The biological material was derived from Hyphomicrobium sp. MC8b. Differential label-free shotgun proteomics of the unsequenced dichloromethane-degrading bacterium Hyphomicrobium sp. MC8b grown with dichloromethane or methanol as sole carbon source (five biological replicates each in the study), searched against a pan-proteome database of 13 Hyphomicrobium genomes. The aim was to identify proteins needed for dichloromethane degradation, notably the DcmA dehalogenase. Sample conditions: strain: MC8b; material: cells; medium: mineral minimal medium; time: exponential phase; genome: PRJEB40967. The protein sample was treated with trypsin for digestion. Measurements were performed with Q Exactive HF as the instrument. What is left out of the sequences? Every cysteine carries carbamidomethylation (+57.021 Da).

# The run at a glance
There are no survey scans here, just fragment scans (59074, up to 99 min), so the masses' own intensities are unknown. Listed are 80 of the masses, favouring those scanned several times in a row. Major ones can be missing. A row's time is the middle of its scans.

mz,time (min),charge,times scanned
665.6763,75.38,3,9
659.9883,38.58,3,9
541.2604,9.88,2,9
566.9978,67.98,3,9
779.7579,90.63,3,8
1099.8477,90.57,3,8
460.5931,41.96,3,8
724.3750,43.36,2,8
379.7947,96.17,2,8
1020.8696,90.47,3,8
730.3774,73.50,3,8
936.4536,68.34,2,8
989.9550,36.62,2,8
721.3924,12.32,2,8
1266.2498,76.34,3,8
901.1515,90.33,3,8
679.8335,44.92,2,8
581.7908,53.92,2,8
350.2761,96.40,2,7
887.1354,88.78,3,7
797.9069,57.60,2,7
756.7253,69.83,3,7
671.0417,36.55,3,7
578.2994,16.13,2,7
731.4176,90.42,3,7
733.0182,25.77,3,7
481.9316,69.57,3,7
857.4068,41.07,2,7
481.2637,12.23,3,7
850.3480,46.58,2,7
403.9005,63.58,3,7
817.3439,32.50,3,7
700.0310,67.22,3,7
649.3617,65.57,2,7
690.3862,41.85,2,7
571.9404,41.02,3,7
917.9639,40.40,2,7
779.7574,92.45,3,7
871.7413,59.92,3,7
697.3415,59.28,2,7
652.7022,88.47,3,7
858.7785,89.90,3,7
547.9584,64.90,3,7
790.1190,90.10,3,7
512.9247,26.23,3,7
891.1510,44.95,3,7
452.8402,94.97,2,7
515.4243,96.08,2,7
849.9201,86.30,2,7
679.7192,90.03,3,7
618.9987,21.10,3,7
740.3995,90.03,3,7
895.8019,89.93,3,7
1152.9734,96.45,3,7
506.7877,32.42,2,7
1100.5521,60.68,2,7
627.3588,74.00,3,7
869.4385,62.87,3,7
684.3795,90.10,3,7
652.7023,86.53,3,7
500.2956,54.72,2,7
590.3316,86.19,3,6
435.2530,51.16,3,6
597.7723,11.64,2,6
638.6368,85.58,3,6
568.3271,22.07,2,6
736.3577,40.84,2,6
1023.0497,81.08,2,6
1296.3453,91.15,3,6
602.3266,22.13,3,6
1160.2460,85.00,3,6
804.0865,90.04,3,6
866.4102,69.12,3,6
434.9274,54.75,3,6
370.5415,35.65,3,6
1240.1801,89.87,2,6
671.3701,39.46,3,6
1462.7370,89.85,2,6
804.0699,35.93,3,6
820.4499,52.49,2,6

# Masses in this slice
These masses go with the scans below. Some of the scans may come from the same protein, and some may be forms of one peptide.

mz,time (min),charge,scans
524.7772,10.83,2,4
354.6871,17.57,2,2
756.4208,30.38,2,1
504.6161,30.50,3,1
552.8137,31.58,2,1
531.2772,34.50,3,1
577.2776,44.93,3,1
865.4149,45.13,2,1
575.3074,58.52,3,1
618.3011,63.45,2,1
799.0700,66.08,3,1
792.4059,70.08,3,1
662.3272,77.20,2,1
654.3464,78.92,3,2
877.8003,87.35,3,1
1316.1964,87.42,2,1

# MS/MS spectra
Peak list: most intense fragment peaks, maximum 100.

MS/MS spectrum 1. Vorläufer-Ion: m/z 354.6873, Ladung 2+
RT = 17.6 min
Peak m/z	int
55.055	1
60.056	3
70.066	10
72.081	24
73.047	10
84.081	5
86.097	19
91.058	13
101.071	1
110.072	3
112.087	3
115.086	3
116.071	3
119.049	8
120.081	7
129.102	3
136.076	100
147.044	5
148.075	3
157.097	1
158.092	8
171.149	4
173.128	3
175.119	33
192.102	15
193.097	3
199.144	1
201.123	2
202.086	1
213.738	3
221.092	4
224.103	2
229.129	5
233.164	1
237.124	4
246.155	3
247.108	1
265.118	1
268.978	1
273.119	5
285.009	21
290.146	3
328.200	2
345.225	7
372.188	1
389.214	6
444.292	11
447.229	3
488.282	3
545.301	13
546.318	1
Likeliest peptide: unknown

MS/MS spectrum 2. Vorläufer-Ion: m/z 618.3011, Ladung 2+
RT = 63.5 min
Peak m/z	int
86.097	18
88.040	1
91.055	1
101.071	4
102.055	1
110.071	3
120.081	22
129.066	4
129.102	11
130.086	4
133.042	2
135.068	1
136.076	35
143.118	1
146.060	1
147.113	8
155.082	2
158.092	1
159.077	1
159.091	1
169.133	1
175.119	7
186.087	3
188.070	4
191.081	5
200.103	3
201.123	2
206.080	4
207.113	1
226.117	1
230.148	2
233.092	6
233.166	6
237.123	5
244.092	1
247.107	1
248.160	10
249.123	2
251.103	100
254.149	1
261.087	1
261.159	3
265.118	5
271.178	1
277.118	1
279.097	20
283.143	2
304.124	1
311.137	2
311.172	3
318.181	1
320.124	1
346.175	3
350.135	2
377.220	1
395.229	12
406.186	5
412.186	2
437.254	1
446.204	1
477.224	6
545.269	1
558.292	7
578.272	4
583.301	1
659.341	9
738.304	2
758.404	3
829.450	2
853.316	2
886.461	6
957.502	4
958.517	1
Likeliest peptide: DYAGAVTYFTK, very high
Fragment matches:
- a(1), 88.04
- internal AG-CO, 101.07
- F immonium, 120.08
- internal AG, 129.07
- y(1)-H2O, 129.10
- y(1)-NH3, 130.09
- Y immonium, 136.08
- y(1), 147.11
- internal AGA, 200.10
- internal VT, 201.12
- y(2)-H2O, 230.15
- internal TY-CO, 237.12
- internal TY-H2O, 247.11
- y(2), 248.16
- internal FT, 249.12
- a(2), 251.10
- b(2)-H2O, 261.09
- internal TY, 265.12
- b(2), 279.10
- internal YF-CO, 283.14
- internal YF, 311.14
- b(3), 350.14
- y(3)-H2O, 377.22
- y(3), 395.23
- internal TYF, 412.19
- y(4), 558.29
- y(5), 659.34
- y(6), 758.40
- y(7), 829.45
- y(8), 886.46
- y(9), 957.50
Probable second peptide in the scan: IFGFYNAGQDCTAACR [z=3] - y(1) 175.12, b(2) 261.16, b(3) 318.18, y(3) 406.19, y(4) 477.22, y(5) 578.27, y(6) 738.30

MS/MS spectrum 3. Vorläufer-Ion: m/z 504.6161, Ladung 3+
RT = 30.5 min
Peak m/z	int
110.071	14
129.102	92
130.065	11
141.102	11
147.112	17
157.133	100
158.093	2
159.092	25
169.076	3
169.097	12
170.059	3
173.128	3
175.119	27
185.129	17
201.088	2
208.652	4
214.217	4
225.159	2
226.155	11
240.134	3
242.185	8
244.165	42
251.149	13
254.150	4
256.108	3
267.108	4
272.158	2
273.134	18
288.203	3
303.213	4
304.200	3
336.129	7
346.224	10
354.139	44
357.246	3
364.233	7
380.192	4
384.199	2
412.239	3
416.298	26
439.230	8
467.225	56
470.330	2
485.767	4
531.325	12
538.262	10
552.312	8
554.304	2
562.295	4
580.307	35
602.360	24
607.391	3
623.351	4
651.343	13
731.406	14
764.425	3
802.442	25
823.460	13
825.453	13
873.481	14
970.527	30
Likeliest peptide: LKNWPAAEADLKR, very high
Fragment matches:
- y(1)-NH3, 158.09
- W immonium, 159.09
- y(1), 175.12
- y(3) 2+, 208.65
- b(2)-NH3, 225.16
- internal PAA, 240.13
- b(2), 242.19
- y(2), 303.21
- y(3), 416.30
- y(9) 2+, 485.77
- y(4), 531.33
- y(5), 602.36
- y(6), 731.41
- y(7), 802.44
- y(8), 873.48
- y(9), 970.53

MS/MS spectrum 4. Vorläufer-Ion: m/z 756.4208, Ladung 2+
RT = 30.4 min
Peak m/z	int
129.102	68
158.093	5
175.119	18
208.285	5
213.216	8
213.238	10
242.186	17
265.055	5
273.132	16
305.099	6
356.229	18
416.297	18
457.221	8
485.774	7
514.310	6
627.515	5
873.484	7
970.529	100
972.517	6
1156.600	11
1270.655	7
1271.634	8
The same neutral mass as scan 3, in a different charge state and at about the same time. Recurring here: scan 3's b(2), y(1), y(3), y(8), y(9) and y(9) 2+.
Likeliest peptide: LKNWPAAEADLKR, very high
Fragment matches:
- y(1)-NH3, 158.09
- y(1), 175.12
- b(2), 242.19
- b(3), 356.23
- y(3), 416.30
- y(9) 2+, 485.77
- y(8), 873.48
- y(9), 970.53
- y(10), 1156.60
- y(11), 1270.66

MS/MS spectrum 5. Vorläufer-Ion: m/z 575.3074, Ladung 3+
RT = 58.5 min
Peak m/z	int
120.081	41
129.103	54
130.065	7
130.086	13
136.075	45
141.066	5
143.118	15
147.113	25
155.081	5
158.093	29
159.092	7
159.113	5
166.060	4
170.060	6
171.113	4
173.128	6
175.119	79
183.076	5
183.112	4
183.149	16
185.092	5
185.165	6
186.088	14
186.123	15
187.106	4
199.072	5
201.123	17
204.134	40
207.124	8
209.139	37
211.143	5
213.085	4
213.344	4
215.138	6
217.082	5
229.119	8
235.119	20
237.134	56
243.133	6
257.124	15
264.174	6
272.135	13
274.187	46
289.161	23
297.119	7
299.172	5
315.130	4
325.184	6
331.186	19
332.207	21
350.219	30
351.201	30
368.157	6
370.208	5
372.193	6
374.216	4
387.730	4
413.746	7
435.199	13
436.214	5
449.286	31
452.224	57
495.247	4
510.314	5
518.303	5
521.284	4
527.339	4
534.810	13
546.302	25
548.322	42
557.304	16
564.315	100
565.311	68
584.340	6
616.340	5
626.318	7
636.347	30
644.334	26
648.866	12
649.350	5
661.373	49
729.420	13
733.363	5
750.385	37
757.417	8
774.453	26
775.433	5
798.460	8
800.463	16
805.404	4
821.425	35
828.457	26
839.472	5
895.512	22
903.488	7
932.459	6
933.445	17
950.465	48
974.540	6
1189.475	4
Likeliest peptide: no confident match

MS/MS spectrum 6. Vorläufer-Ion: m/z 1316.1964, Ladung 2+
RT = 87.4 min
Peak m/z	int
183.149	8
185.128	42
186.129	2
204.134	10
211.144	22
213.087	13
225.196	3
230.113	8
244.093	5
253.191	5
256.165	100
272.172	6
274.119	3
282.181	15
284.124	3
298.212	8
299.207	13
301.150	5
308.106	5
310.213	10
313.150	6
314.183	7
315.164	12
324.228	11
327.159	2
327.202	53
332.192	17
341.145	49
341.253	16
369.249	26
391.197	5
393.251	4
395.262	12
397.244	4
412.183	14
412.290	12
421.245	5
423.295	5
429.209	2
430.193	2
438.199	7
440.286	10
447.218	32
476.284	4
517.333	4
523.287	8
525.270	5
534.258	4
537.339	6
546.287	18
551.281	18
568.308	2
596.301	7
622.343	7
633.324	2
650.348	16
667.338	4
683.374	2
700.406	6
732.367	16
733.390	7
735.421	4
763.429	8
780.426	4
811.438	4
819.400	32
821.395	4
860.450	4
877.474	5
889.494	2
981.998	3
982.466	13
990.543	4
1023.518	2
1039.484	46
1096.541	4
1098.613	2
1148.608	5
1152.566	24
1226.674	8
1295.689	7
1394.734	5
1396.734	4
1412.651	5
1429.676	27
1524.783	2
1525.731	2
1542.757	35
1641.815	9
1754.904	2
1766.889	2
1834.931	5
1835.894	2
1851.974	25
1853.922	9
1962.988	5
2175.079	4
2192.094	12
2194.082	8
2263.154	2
Likeliest peptide: ALALAPDQPLVLNYLGYSWVDQGK, very high
Fragment matches:
- internal PL-CO, 183.15
- b(2), 185.13
- y(2), 204.13
- internal PL, 211.14
- internal PD, 213.09
- internal DQ, 244.09
- b(3), 256.17
- internal SW, 274.12
- internal LAP, 282.18
- internal APD, 284.12
- internal LAL, 298.21
- internal PLV, 310.21
- y(3)-H2O, 314.18
- y(3)-NH3, 315.16
- internal VLN, 327.20
- y(3), 332.19
- internal PDQ, 341.15
- a(4), 341.25
- b(4), 369.25
- internal LNY, 391.20
- internal APDQ, 412.18
- a(5), 412.29
- internal PLVL, 423.30
- y(4)-H2O, 429.21
- y(4)-NH3, 430.19
- internal PDQP, 438.20
- b(5), 440.29
- y(4), 447.22
- b(6), 537.34
- y(5), 546.29
- internal PDQPL, 551.28
- internal PDQPLV, 650.35
- internal PLVLNY, 700.41
- y(6), 732.37
- b(8), 780.43
- y(7), 819.40
- b(9)-NH3, 860.45
- b(9), 877.47
- y(17)-NH3 2+, 982.00
- y(8), 982.47
- y(9), 1039.48
- y(19) 2+, 1096.54
- y(10), 1152.57
- y(12)-NH3, 1412.65
- y(12), 1429.68
- y(13)-NH3, 1525.73
- y(13), 1542.76
- y(14), 1641.82
- y(15), 1754.90
- y(16)-NH3, 1834.93
- y(16), 1851.97
- y(17)-NH3, 1962.99
- y(19)-NH3, 2175.08
- y(19), 2192.09
- y(20), 2263.15

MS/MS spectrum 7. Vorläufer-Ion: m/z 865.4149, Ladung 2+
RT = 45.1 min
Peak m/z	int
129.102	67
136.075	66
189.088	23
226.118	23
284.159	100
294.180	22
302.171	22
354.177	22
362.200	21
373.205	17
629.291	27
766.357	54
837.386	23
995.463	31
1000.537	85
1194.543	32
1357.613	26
Likeliest peptide: TSLAYAQSAAHYGDFK, very high
Fragment matches:
- y(1)-H2O, 129.10
- Y immonium, 136.08
- b(2), 189.09
- b(3)-H2O, 284.16
- y(2), 294.18
- b(3), 302.17
- b(4), 373.21
- y(5), 629.29
- y(6), 766.36
- y(7), 837.39
- y(9), 995.46
- y(11), 1194.54
- y(12), 1357.61

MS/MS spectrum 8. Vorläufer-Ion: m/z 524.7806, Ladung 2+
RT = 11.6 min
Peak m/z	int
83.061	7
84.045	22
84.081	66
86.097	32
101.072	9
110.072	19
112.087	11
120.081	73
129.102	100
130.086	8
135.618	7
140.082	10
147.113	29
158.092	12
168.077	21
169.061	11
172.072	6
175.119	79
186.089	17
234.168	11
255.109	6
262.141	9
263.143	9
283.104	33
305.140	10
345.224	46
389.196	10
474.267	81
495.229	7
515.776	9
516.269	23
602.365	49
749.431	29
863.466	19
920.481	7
Likeliest peptide: QGNFKEAVR, very high
Fragment matches:
- E-H2O immonium, 84.05
- K-NH3 immonium, 84.08
- a(1), 101.07
- R-NH3 immonium, 112.09
- F immonium, 120.08
- a(2), 158.09
- b(2)-H2O, 168.08
- b(2)-NH3, 169.06
- internal GN, 172.07
- y(1), 175.12
- b(2), 186.09
- b(3)-NH3, 283.10
- y(3), 345.22
- y(4), 474.27
- prec-H2O 2+, 515.78
- prec-NH3 2+, 516.27
- y(5), 602.37
- y(6), 749.43
- y(7), 863.47
- y(8), 920.48

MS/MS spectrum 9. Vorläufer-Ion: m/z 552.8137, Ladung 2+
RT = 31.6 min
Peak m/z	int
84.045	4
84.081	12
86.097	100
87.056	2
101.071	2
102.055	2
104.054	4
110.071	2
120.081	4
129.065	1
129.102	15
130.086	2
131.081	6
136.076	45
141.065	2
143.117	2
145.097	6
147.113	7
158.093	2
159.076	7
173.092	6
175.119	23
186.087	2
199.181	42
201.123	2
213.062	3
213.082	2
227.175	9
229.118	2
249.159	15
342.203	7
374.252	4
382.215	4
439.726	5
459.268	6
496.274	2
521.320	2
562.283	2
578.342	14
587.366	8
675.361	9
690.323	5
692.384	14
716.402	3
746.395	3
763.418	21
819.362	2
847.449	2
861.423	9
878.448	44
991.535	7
Likeliest peptide: ILDRTMTVR, low
Fragment matches:
- L/I immonium, 86.10
- M immonium, 104.05
- y(1)-NH3, 158.09
- y(1), 175.12
- a(2), 199.18
- internal TV, 201.12
- b(2), 227.18
- internal LD, 229.12
- b(3), 342.20
- y(6) 2+, 382.22
- y(7) 2+, 439.73
- y(8) 2+, 496.27
- y(6)-NH3, 746.40
- y(6), 763.42
- y(7)-NH3, 861.42
- y(7), 878.45
- y(8), 991.54

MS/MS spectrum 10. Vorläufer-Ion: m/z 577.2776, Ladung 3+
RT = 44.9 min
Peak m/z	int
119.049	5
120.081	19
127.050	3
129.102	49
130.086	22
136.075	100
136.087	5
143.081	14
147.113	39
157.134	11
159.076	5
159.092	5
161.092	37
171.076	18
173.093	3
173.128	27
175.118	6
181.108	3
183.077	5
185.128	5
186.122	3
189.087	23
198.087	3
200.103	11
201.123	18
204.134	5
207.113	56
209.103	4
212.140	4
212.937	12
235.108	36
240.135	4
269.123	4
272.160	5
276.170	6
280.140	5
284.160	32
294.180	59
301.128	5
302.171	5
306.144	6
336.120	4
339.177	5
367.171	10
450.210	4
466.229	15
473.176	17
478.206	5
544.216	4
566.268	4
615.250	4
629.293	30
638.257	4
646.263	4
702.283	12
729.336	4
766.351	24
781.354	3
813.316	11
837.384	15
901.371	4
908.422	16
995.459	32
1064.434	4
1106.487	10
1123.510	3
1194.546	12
The same neutral mass as scan 7, in a different charge state and at about the same time. Shared peaks include that scan's b(2), b(3), y(2), y(5), y(6), y(7), y(9) and y(11).
Likeliest peptide: TSLAYAQSAAHYGDFK, very high
Fragment matches:
- F immonium, 120.08
- y(1)-H2O, 129.10
- y(1)-NH3, 130.09
- Y immonium, 136.08
- internal AA, 143.08
- y(1), 147.11
- internal LA-CO, 157.13
- internal SA, 159.08
- a(2), 161.09
- b(2)-H2O, 171.08
- internal SL-CO, 173.13
- internal AH-CO, 181.11
- internal LA, 185.13
- b(2), 189.09
- internal AQ, 200.10
- internal SL, 201.12
- internal AY-CO, 207.11
- internal AH, 209.10
- internal AY, 235.11
- internal SLA, 272.16
- y(2)-H2O, 276.17
- internal AAH, 280.14
- b(3)-H2O, 284.16
- y(2), 294.18
- internal HY, 301.13
- b(3), 302.17
- y(5)-H2O 2+, 306.14
- internal YGD, 336.12
- internal SAAH, 367.17
- y(4), 466.23
- internal HYGD, 473.18
- y(5), 629.29
- y(6), 766.35
- y(7), 837.38
- y(8), 908.42
- y(9), 995.46
- y(10)-NH3, 1106.49
- y(10), 1123.51
- y(11), 1194.55

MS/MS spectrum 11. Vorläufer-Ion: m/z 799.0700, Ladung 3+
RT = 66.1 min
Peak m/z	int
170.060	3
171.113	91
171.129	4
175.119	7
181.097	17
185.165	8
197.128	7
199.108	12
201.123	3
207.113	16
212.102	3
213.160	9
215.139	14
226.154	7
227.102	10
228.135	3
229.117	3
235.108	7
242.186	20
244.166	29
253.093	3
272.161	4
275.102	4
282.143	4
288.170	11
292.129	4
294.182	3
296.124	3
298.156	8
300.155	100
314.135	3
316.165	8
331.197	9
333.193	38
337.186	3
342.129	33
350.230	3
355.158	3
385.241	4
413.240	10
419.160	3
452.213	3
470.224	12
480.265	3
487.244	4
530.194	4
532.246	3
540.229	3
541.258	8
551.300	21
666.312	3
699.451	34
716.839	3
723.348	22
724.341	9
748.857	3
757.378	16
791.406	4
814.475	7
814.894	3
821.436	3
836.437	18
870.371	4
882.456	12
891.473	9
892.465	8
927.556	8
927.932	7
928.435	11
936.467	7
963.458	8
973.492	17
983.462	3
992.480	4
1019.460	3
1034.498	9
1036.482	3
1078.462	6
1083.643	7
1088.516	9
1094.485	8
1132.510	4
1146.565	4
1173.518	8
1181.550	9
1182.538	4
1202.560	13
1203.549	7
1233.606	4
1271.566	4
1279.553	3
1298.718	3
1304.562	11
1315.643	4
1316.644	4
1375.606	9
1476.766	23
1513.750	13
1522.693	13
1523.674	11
Likeliest peptide: AVEIKPEDPTLNDHLGDAFWK, very high
Fragment matches:
- b(2), 171.11
- internal PT-H2O, 181.10
- internal TL-H2O, 197.13
- internal PT, 199.11
- internal VE-CO, 201.12
- internal TL, 215.14
- internal KP, 226.15
- internal PE, 227.10
- internal LN, 228.14
- internal VE, 229.12
- internal IK, 242.19
- internal DH, 253.09
- a(3), 272.16
- b(3)-H2O, 282.14
- internal DPT-H2O, 296.12
- b(3), 300.16
- internal DPT, 314.14
- y(2)-NH3, 316.17
- y(2), 333.19
- internal PED, 342.13
- b(4), 413.24
- internal KPED, 470.22
- y(3), 480.27
- y(8) 2+, 487.24
- internal PEDPT, 540.23
- internal PTLND, 541.26
- y(4), 551.30
- y(6), 723.35
- y(13)-NH3 2+, 748.86
- y(13) 2+, 757.38
- y(14) 2+, 814.89
- y(7), 836.44
- b(8), 882.46
- y(16) 2+, 927.93
- y(16) 2+ iso1, 928.44
- y(8), 973.49
- y(17)-NH3 2+, 983.46
- y(9), 1088.52
- y(10), 1202.56
- y(11), 1315.64
- y(11) iso1, 1316.64
- y(13), 1513.75
Probable second peptide in the scan: YQGDVM[Oxidation]LVPTDKVDYIDVSPK [z=3] - y(2) 244.17, b(2) 292.13, y(3) 331.20, y(7) 821.44, y(8) 936.47, y(13) 1476.77

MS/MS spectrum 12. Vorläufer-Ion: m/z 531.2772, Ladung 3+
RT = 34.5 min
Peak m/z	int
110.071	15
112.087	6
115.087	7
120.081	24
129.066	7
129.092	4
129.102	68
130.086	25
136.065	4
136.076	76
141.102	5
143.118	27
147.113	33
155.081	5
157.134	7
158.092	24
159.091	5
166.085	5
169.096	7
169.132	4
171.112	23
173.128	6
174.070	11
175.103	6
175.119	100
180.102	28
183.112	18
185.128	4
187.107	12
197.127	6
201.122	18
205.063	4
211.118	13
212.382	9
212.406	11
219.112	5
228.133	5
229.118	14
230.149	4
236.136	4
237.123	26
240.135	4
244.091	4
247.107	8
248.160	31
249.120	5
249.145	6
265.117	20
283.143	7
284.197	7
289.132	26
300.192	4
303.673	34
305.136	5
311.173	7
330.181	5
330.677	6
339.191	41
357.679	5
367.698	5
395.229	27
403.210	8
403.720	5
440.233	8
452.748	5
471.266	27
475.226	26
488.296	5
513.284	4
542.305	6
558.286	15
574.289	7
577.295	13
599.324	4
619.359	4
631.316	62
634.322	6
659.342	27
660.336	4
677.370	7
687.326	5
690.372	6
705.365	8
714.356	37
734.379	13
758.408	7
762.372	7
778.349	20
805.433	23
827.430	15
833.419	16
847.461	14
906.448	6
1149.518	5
Likeliest peptide: ARKDYAGAVTYFTK isolated at M+1, high
Fragment matches:
- R-NH3 immonium, 112.09
- F immonium, 120.08
- y(1)-H2O, 129.10
- y(1)-NH3, 130.09
- Y immonium, 136.08
- y(1), 147.11
- b(2)-NH3, 211.12
- internal GAV, 228.13
- y(2)-H2O, 230.15
- b(4) 2+, 236.14
- y(2), 248.16
- y(3), 395.23
- b(4), 471.27
- y(4), 558.29
- b(5), 634.32
- y(5), 659.34
- a(6), 677.37
- b(6), 705.37
- b(13)-NH3 2+, 714.36
- y(6), 758.41
- a(8), 805.43
- b(8), 833.42

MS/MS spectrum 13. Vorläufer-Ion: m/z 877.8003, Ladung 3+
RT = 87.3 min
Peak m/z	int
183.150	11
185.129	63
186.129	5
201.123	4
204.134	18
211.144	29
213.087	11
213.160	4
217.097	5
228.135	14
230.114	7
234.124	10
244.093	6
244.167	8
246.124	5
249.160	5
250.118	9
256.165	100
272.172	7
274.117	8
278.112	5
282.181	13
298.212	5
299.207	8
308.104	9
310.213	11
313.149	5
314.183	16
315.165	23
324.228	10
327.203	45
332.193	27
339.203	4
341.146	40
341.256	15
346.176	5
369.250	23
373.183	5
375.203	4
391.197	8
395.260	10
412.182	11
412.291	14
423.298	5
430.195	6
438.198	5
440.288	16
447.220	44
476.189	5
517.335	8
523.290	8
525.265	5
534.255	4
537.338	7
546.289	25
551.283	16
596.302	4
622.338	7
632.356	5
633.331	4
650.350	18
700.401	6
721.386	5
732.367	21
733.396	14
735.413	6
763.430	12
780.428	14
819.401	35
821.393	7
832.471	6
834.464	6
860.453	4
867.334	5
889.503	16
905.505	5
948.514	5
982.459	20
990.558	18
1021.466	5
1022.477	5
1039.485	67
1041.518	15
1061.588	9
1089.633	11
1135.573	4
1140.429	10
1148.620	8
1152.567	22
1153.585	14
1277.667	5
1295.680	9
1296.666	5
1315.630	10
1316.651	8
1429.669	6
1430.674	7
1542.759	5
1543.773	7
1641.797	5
Same neutral mass as scan 6, in a different charge state and at about the same time. Shared peaks include that scan's y(5), y(6), y(7), y(8), y(9), y(10), y(12) and y(13).
Likeliest peptide: ALALAPDQPLVLNYLGYSWVDQGK, very high
Fragment matches:
- internal PL-CO, 183.15
- b(2), 185.13
- y(2), 204.13
- internal PL, 211.14
- internal PD, 213.09
- internal LV, 213.16
- internal LN, 228.14
- internal DQ, 244.09
- internal SW-CO, 246.12
- internal NY-CO, 250.12
- b(3), 256.17
- internal SW, 274.12
- internal NY, 278.11
- internal LAP, 282.18
- internal LAL, 298.21
- internal PLV, 310.21
- y(3)-H2O, 314.18
- y(3)-NH3, 315.17
- internal VLN, 327.20
- y(3), 332.19
- internal QPL, 339.20
- internal PDQ, 341.15
- a(4), 341.26
- b(4), 369.25
- internal LNY, 391.20
- internal APDQ, 412.18
- a(5), 412.29
- internal PLVL, 423.30
- y(4)-NH3, 430.20
- internal PDQP, 438.20
- b(5), 440.29
- y(4), 447.22
- b(6), 537.34
- y(5), 546.29
- internal PDQPL, 551.28
- internal PDQPLV, 650.35
- internal PLVLNY, 700.40
- y(6), 732.37
- b(8), 780.43
- y(7), 819.40
- b(9)-NH3, 860.45
- y(8), 982.46
- b(10), 990.56
- y(9)-H2O, 1021.47
- y(9)-H2O iso1, 1022.48
- y(9), 1039.49
- b(11), 1089.63
- y(10), 1152.57
- y(11), 1315.63
- y(12), 1429.67
- y(12) iso1, 1430.67
- y(13), 1542.76
- y(13) iso1, 1543.77

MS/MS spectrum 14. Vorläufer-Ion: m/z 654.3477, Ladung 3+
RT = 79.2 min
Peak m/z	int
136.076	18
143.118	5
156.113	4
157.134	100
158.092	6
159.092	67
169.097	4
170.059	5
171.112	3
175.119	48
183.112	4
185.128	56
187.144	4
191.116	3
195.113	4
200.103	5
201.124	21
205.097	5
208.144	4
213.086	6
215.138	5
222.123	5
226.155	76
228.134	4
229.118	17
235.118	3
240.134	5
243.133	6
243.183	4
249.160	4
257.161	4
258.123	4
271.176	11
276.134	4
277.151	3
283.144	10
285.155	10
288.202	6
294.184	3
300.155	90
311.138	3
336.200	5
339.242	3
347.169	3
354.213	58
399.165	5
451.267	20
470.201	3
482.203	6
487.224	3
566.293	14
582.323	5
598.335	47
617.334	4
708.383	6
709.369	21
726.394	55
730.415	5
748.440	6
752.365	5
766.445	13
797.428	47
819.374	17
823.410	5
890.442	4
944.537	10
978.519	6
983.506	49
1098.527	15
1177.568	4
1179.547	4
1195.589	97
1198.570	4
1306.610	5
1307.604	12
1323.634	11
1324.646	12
Likeliest peptide: ALDLPKQPDWAQFYLR, very high
Fragment matches:
- Y immonium, 136.08
- a(2), 157.13
- y(1)-NH3, 158.09
- W immonium, 159.09
- y(1), 175.12
- b(2), 185.13
- internal AQ, 200.10
- internal LD-CO, 201.12
- internal PD, 213.09
- internal PK, 226.16
- internal LD, 229.12
- internal KQ, 257.16
- internal WA, 258.12
- y(2)-NH3, 271.18
- internal QF, 276.13
- internal FY-CO, 283.14
- y(2), 288.20
- b(3), 300.16
- internal FY, 311.14
- internal AQF, 347.17
- internal PKQ, 354.21
- internal PDW, 399.17
- y(3), 451.27
- internal PDWA, 470.20
- internal PKQPD, 566.29
- y(4), 598.34
- y(5)-NH3, 709.37
- y(5), 726.39
- b(7)-H2O, 748.44
- b(7), 766.45
- y(6), 797.43
- b(9), 978.52
- y(7), 983.51
- y(8), 1098.53
- y(9)-H2O, 1177.57
- y(9), 1195.59
- y(10)-NH3, 1306.61
- y(10), 1323.63
- y(10) iso1, 1324.65

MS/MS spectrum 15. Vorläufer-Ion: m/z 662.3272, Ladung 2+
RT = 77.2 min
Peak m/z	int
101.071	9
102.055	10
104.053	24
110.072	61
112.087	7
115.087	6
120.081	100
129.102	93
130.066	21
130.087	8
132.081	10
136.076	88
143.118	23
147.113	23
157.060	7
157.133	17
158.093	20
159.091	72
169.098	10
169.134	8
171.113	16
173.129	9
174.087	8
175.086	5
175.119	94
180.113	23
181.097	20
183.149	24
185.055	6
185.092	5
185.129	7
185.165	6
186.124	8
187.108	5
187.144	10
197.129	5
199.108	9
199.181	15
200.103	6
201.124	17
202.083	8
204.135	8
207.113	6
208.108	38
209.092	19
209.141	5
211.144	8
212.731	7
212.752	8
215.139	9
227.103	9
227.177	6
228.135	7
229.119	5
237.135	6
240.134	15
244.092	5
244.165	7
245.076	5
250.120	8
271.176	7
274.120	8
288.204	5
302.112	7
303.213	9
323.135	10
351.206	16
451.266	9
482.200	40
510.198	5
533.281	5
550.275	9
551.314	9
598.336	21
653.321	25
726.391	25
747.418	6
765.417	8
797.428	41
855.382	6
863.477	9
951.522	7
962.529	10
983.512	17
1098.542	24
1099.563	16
Against scan 14, the neutral mass is about 637.38 Da lighter. The peaks in common include scan 14's y(1), y(2), y(3), y(4), y(5), y(6), y(7) and y(8).
Likeliest peptide: QPDWAQFYLR, very high
Fragment matches:
- a(1), 101.07
- R-NH3 immonium, 112.09
- F immonium, 120.08
- Y immonium, 136.08
- y(1)-NH3, 158.09
- W immonium, 159.09
- y(1), 175.12
- internal AQ, 200.10
- b(2)-H2O, 208.11
- b(2)-NH3, 209.09
- y(2)-NH3, 271.18
- internal DW-CO, 274.12
- y(2), 288.20
- internal DW, 302.11
- b(3)-H2O, 323.14
- y(3), 451.27
- b(4)-NH3, 510.20
- y(4), 598.34
- prec-H2O 2+, 653.32
- y(5), 726.39
- y(6), 797.43
- b(7)-H2O, 855.38
- y(7), 983.51
- y(8), 1098.54

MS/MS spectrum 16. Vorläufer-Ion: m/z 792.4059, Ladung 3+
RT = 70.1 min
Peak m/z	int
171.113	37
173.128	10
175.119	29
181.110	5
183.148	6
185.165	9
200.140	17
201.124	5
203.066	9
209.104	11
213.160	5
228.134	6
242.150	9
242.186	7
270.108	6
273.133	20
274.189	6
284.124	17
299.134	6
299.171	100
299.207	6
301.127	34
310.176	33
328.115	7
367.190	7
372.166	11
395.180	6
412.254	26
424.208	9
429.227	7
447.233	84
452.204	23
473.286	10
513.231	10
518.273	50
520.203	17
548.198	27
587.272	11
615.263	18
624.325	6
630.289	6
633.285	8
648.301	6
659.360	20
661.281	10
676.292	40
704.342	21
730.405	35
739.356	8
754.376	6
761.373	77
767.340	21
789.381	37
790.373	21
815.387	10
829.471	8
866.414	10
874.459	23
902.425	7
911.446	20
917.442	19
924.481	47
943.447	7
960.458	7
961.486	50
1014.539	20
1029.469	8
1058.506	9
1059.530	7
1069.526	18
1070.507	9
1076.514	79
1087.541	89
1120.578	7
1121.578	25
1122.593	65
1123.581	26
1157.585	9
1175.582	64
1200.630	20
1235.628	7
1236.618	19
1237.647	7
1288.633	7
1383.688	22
Likeliest peptide: AVQLKPDDGYIVDSLGWAHYK, very high
Fragment matches:
- b(2), 171.11
- internal SL-CO, 173.13
- internal AH-CO, 181.11
- internal IV-CO, 185.17
- internal VQ-CO, 200.14
- internal SL, 201.12
- internal DS, 203.07
- internal AH, 209.10
- internal IV, 213.16
- internal VQ, 228.13
- internal QL, 242.15
- internal LK, 242.19
- internal HY-CO, 273.13
- b(3), 299.17
- internal HY, 301.13
- y(2), 310.18
- internal PDD, 328.12
- internal AHY, 372.17
- internal WAH, 395.18
- b(4), 412.25
- y(3), 447.23
- internal GWAH, 452.20
- y(4), 518.27
- internal PDDGY, 548.20
- internal PDDGYI, 661.28
- y(5), 704.34
- y(6), 761.37
- y(7), 874.46
- b(9), 924.48
- y(8), 961.49
- y(9)-H2O, 1058.51
- b(10)-H2O, 1069.53
- b(10)-NH3, 1070.51
- y(9), 1076.51
- b(10), 1087.54
- y(10)-H2O, 1157.59
- y(10), 1175.58
- b(11), 1200.63

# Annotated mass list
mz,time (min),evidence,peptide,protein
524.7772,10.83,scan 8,QGNFKEAVR,Tetratricopeptide repeat-containing protein (A0A1I7NQG7)
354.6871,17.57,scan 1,unknown,-
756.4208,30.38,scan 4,LKNWPAAEADLKR,Tetratricopeptide repeat-containing protein (A0A1I7NQG7)
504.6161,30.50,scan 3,LKNWPAAEADLKR,Tetratricopeptide repeat-containing protein (A0A1I7NQG7)
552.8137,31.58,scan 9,ILDRTMTVR (uncertain),-
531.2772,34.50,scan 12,ARKDYAGAVTYFTK isolated at M+1,Tetratricopeptide repeat-containing protein (A0A1I7NQG7)
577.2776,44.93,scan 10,TSLAYAQSAAHYGDFK,Tetratricopeptide repeat-containing protein (A0A1I7NQG7)
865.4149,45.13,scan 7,TSLAYAQSAAHYGDFK,Tetratricopeptide repeat-containing protein (A0A1I7NQG7)
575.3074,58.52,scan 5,unknown,-
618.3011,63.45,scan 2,DYAGAVTYFTK,Tetratricopeptide repeat-containing protein (A0A1I7NQG7)
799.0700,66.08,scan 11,AVEIKPEDPTLNDHLGDAFWK,Tetratricopeptide repeat-containing protein (A0A1I7NQG7)
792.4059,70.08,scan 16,AVQLKPDDGYIVDSLGWAHYK,Tetratricopeptide repeat-containing protein (A0A1I7NQG7)
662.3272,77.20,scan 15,QPDWAQFYLR,Tetratricopeptide repeat-containing protein (A0A1I7NQG7)
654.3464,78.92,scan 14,ALDLPKQPDWAQFYLR,Tetratricopeptide repeat-containing protein (A0A1I7NQG7)
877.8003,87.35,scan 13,ALALAPDQPLVLNYLGYSWVDQGK,Tetratricopeptide repeat-containing protein (A0A1I7NQG7)
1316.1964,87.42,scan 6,ALALAPDQPLVLNYLGYSWVDQGK,Tetratricopeptide repeat-containing protein (A0A1I7NQG7)

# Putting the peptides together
- Scans 2, 3, 4, 6, 7, 8, 10, 11, 12, 13, 14, 15 and 16: 10 peptides of Tetratricopeptide repeat-containing protein (SAMN04488557_2848, A0A1I7NQG7, Hyphomicrobium facile). These scans cover residues 169-184, 217-232, 392-405, 431-467, 479-508 and 513-533 of its 606 residues.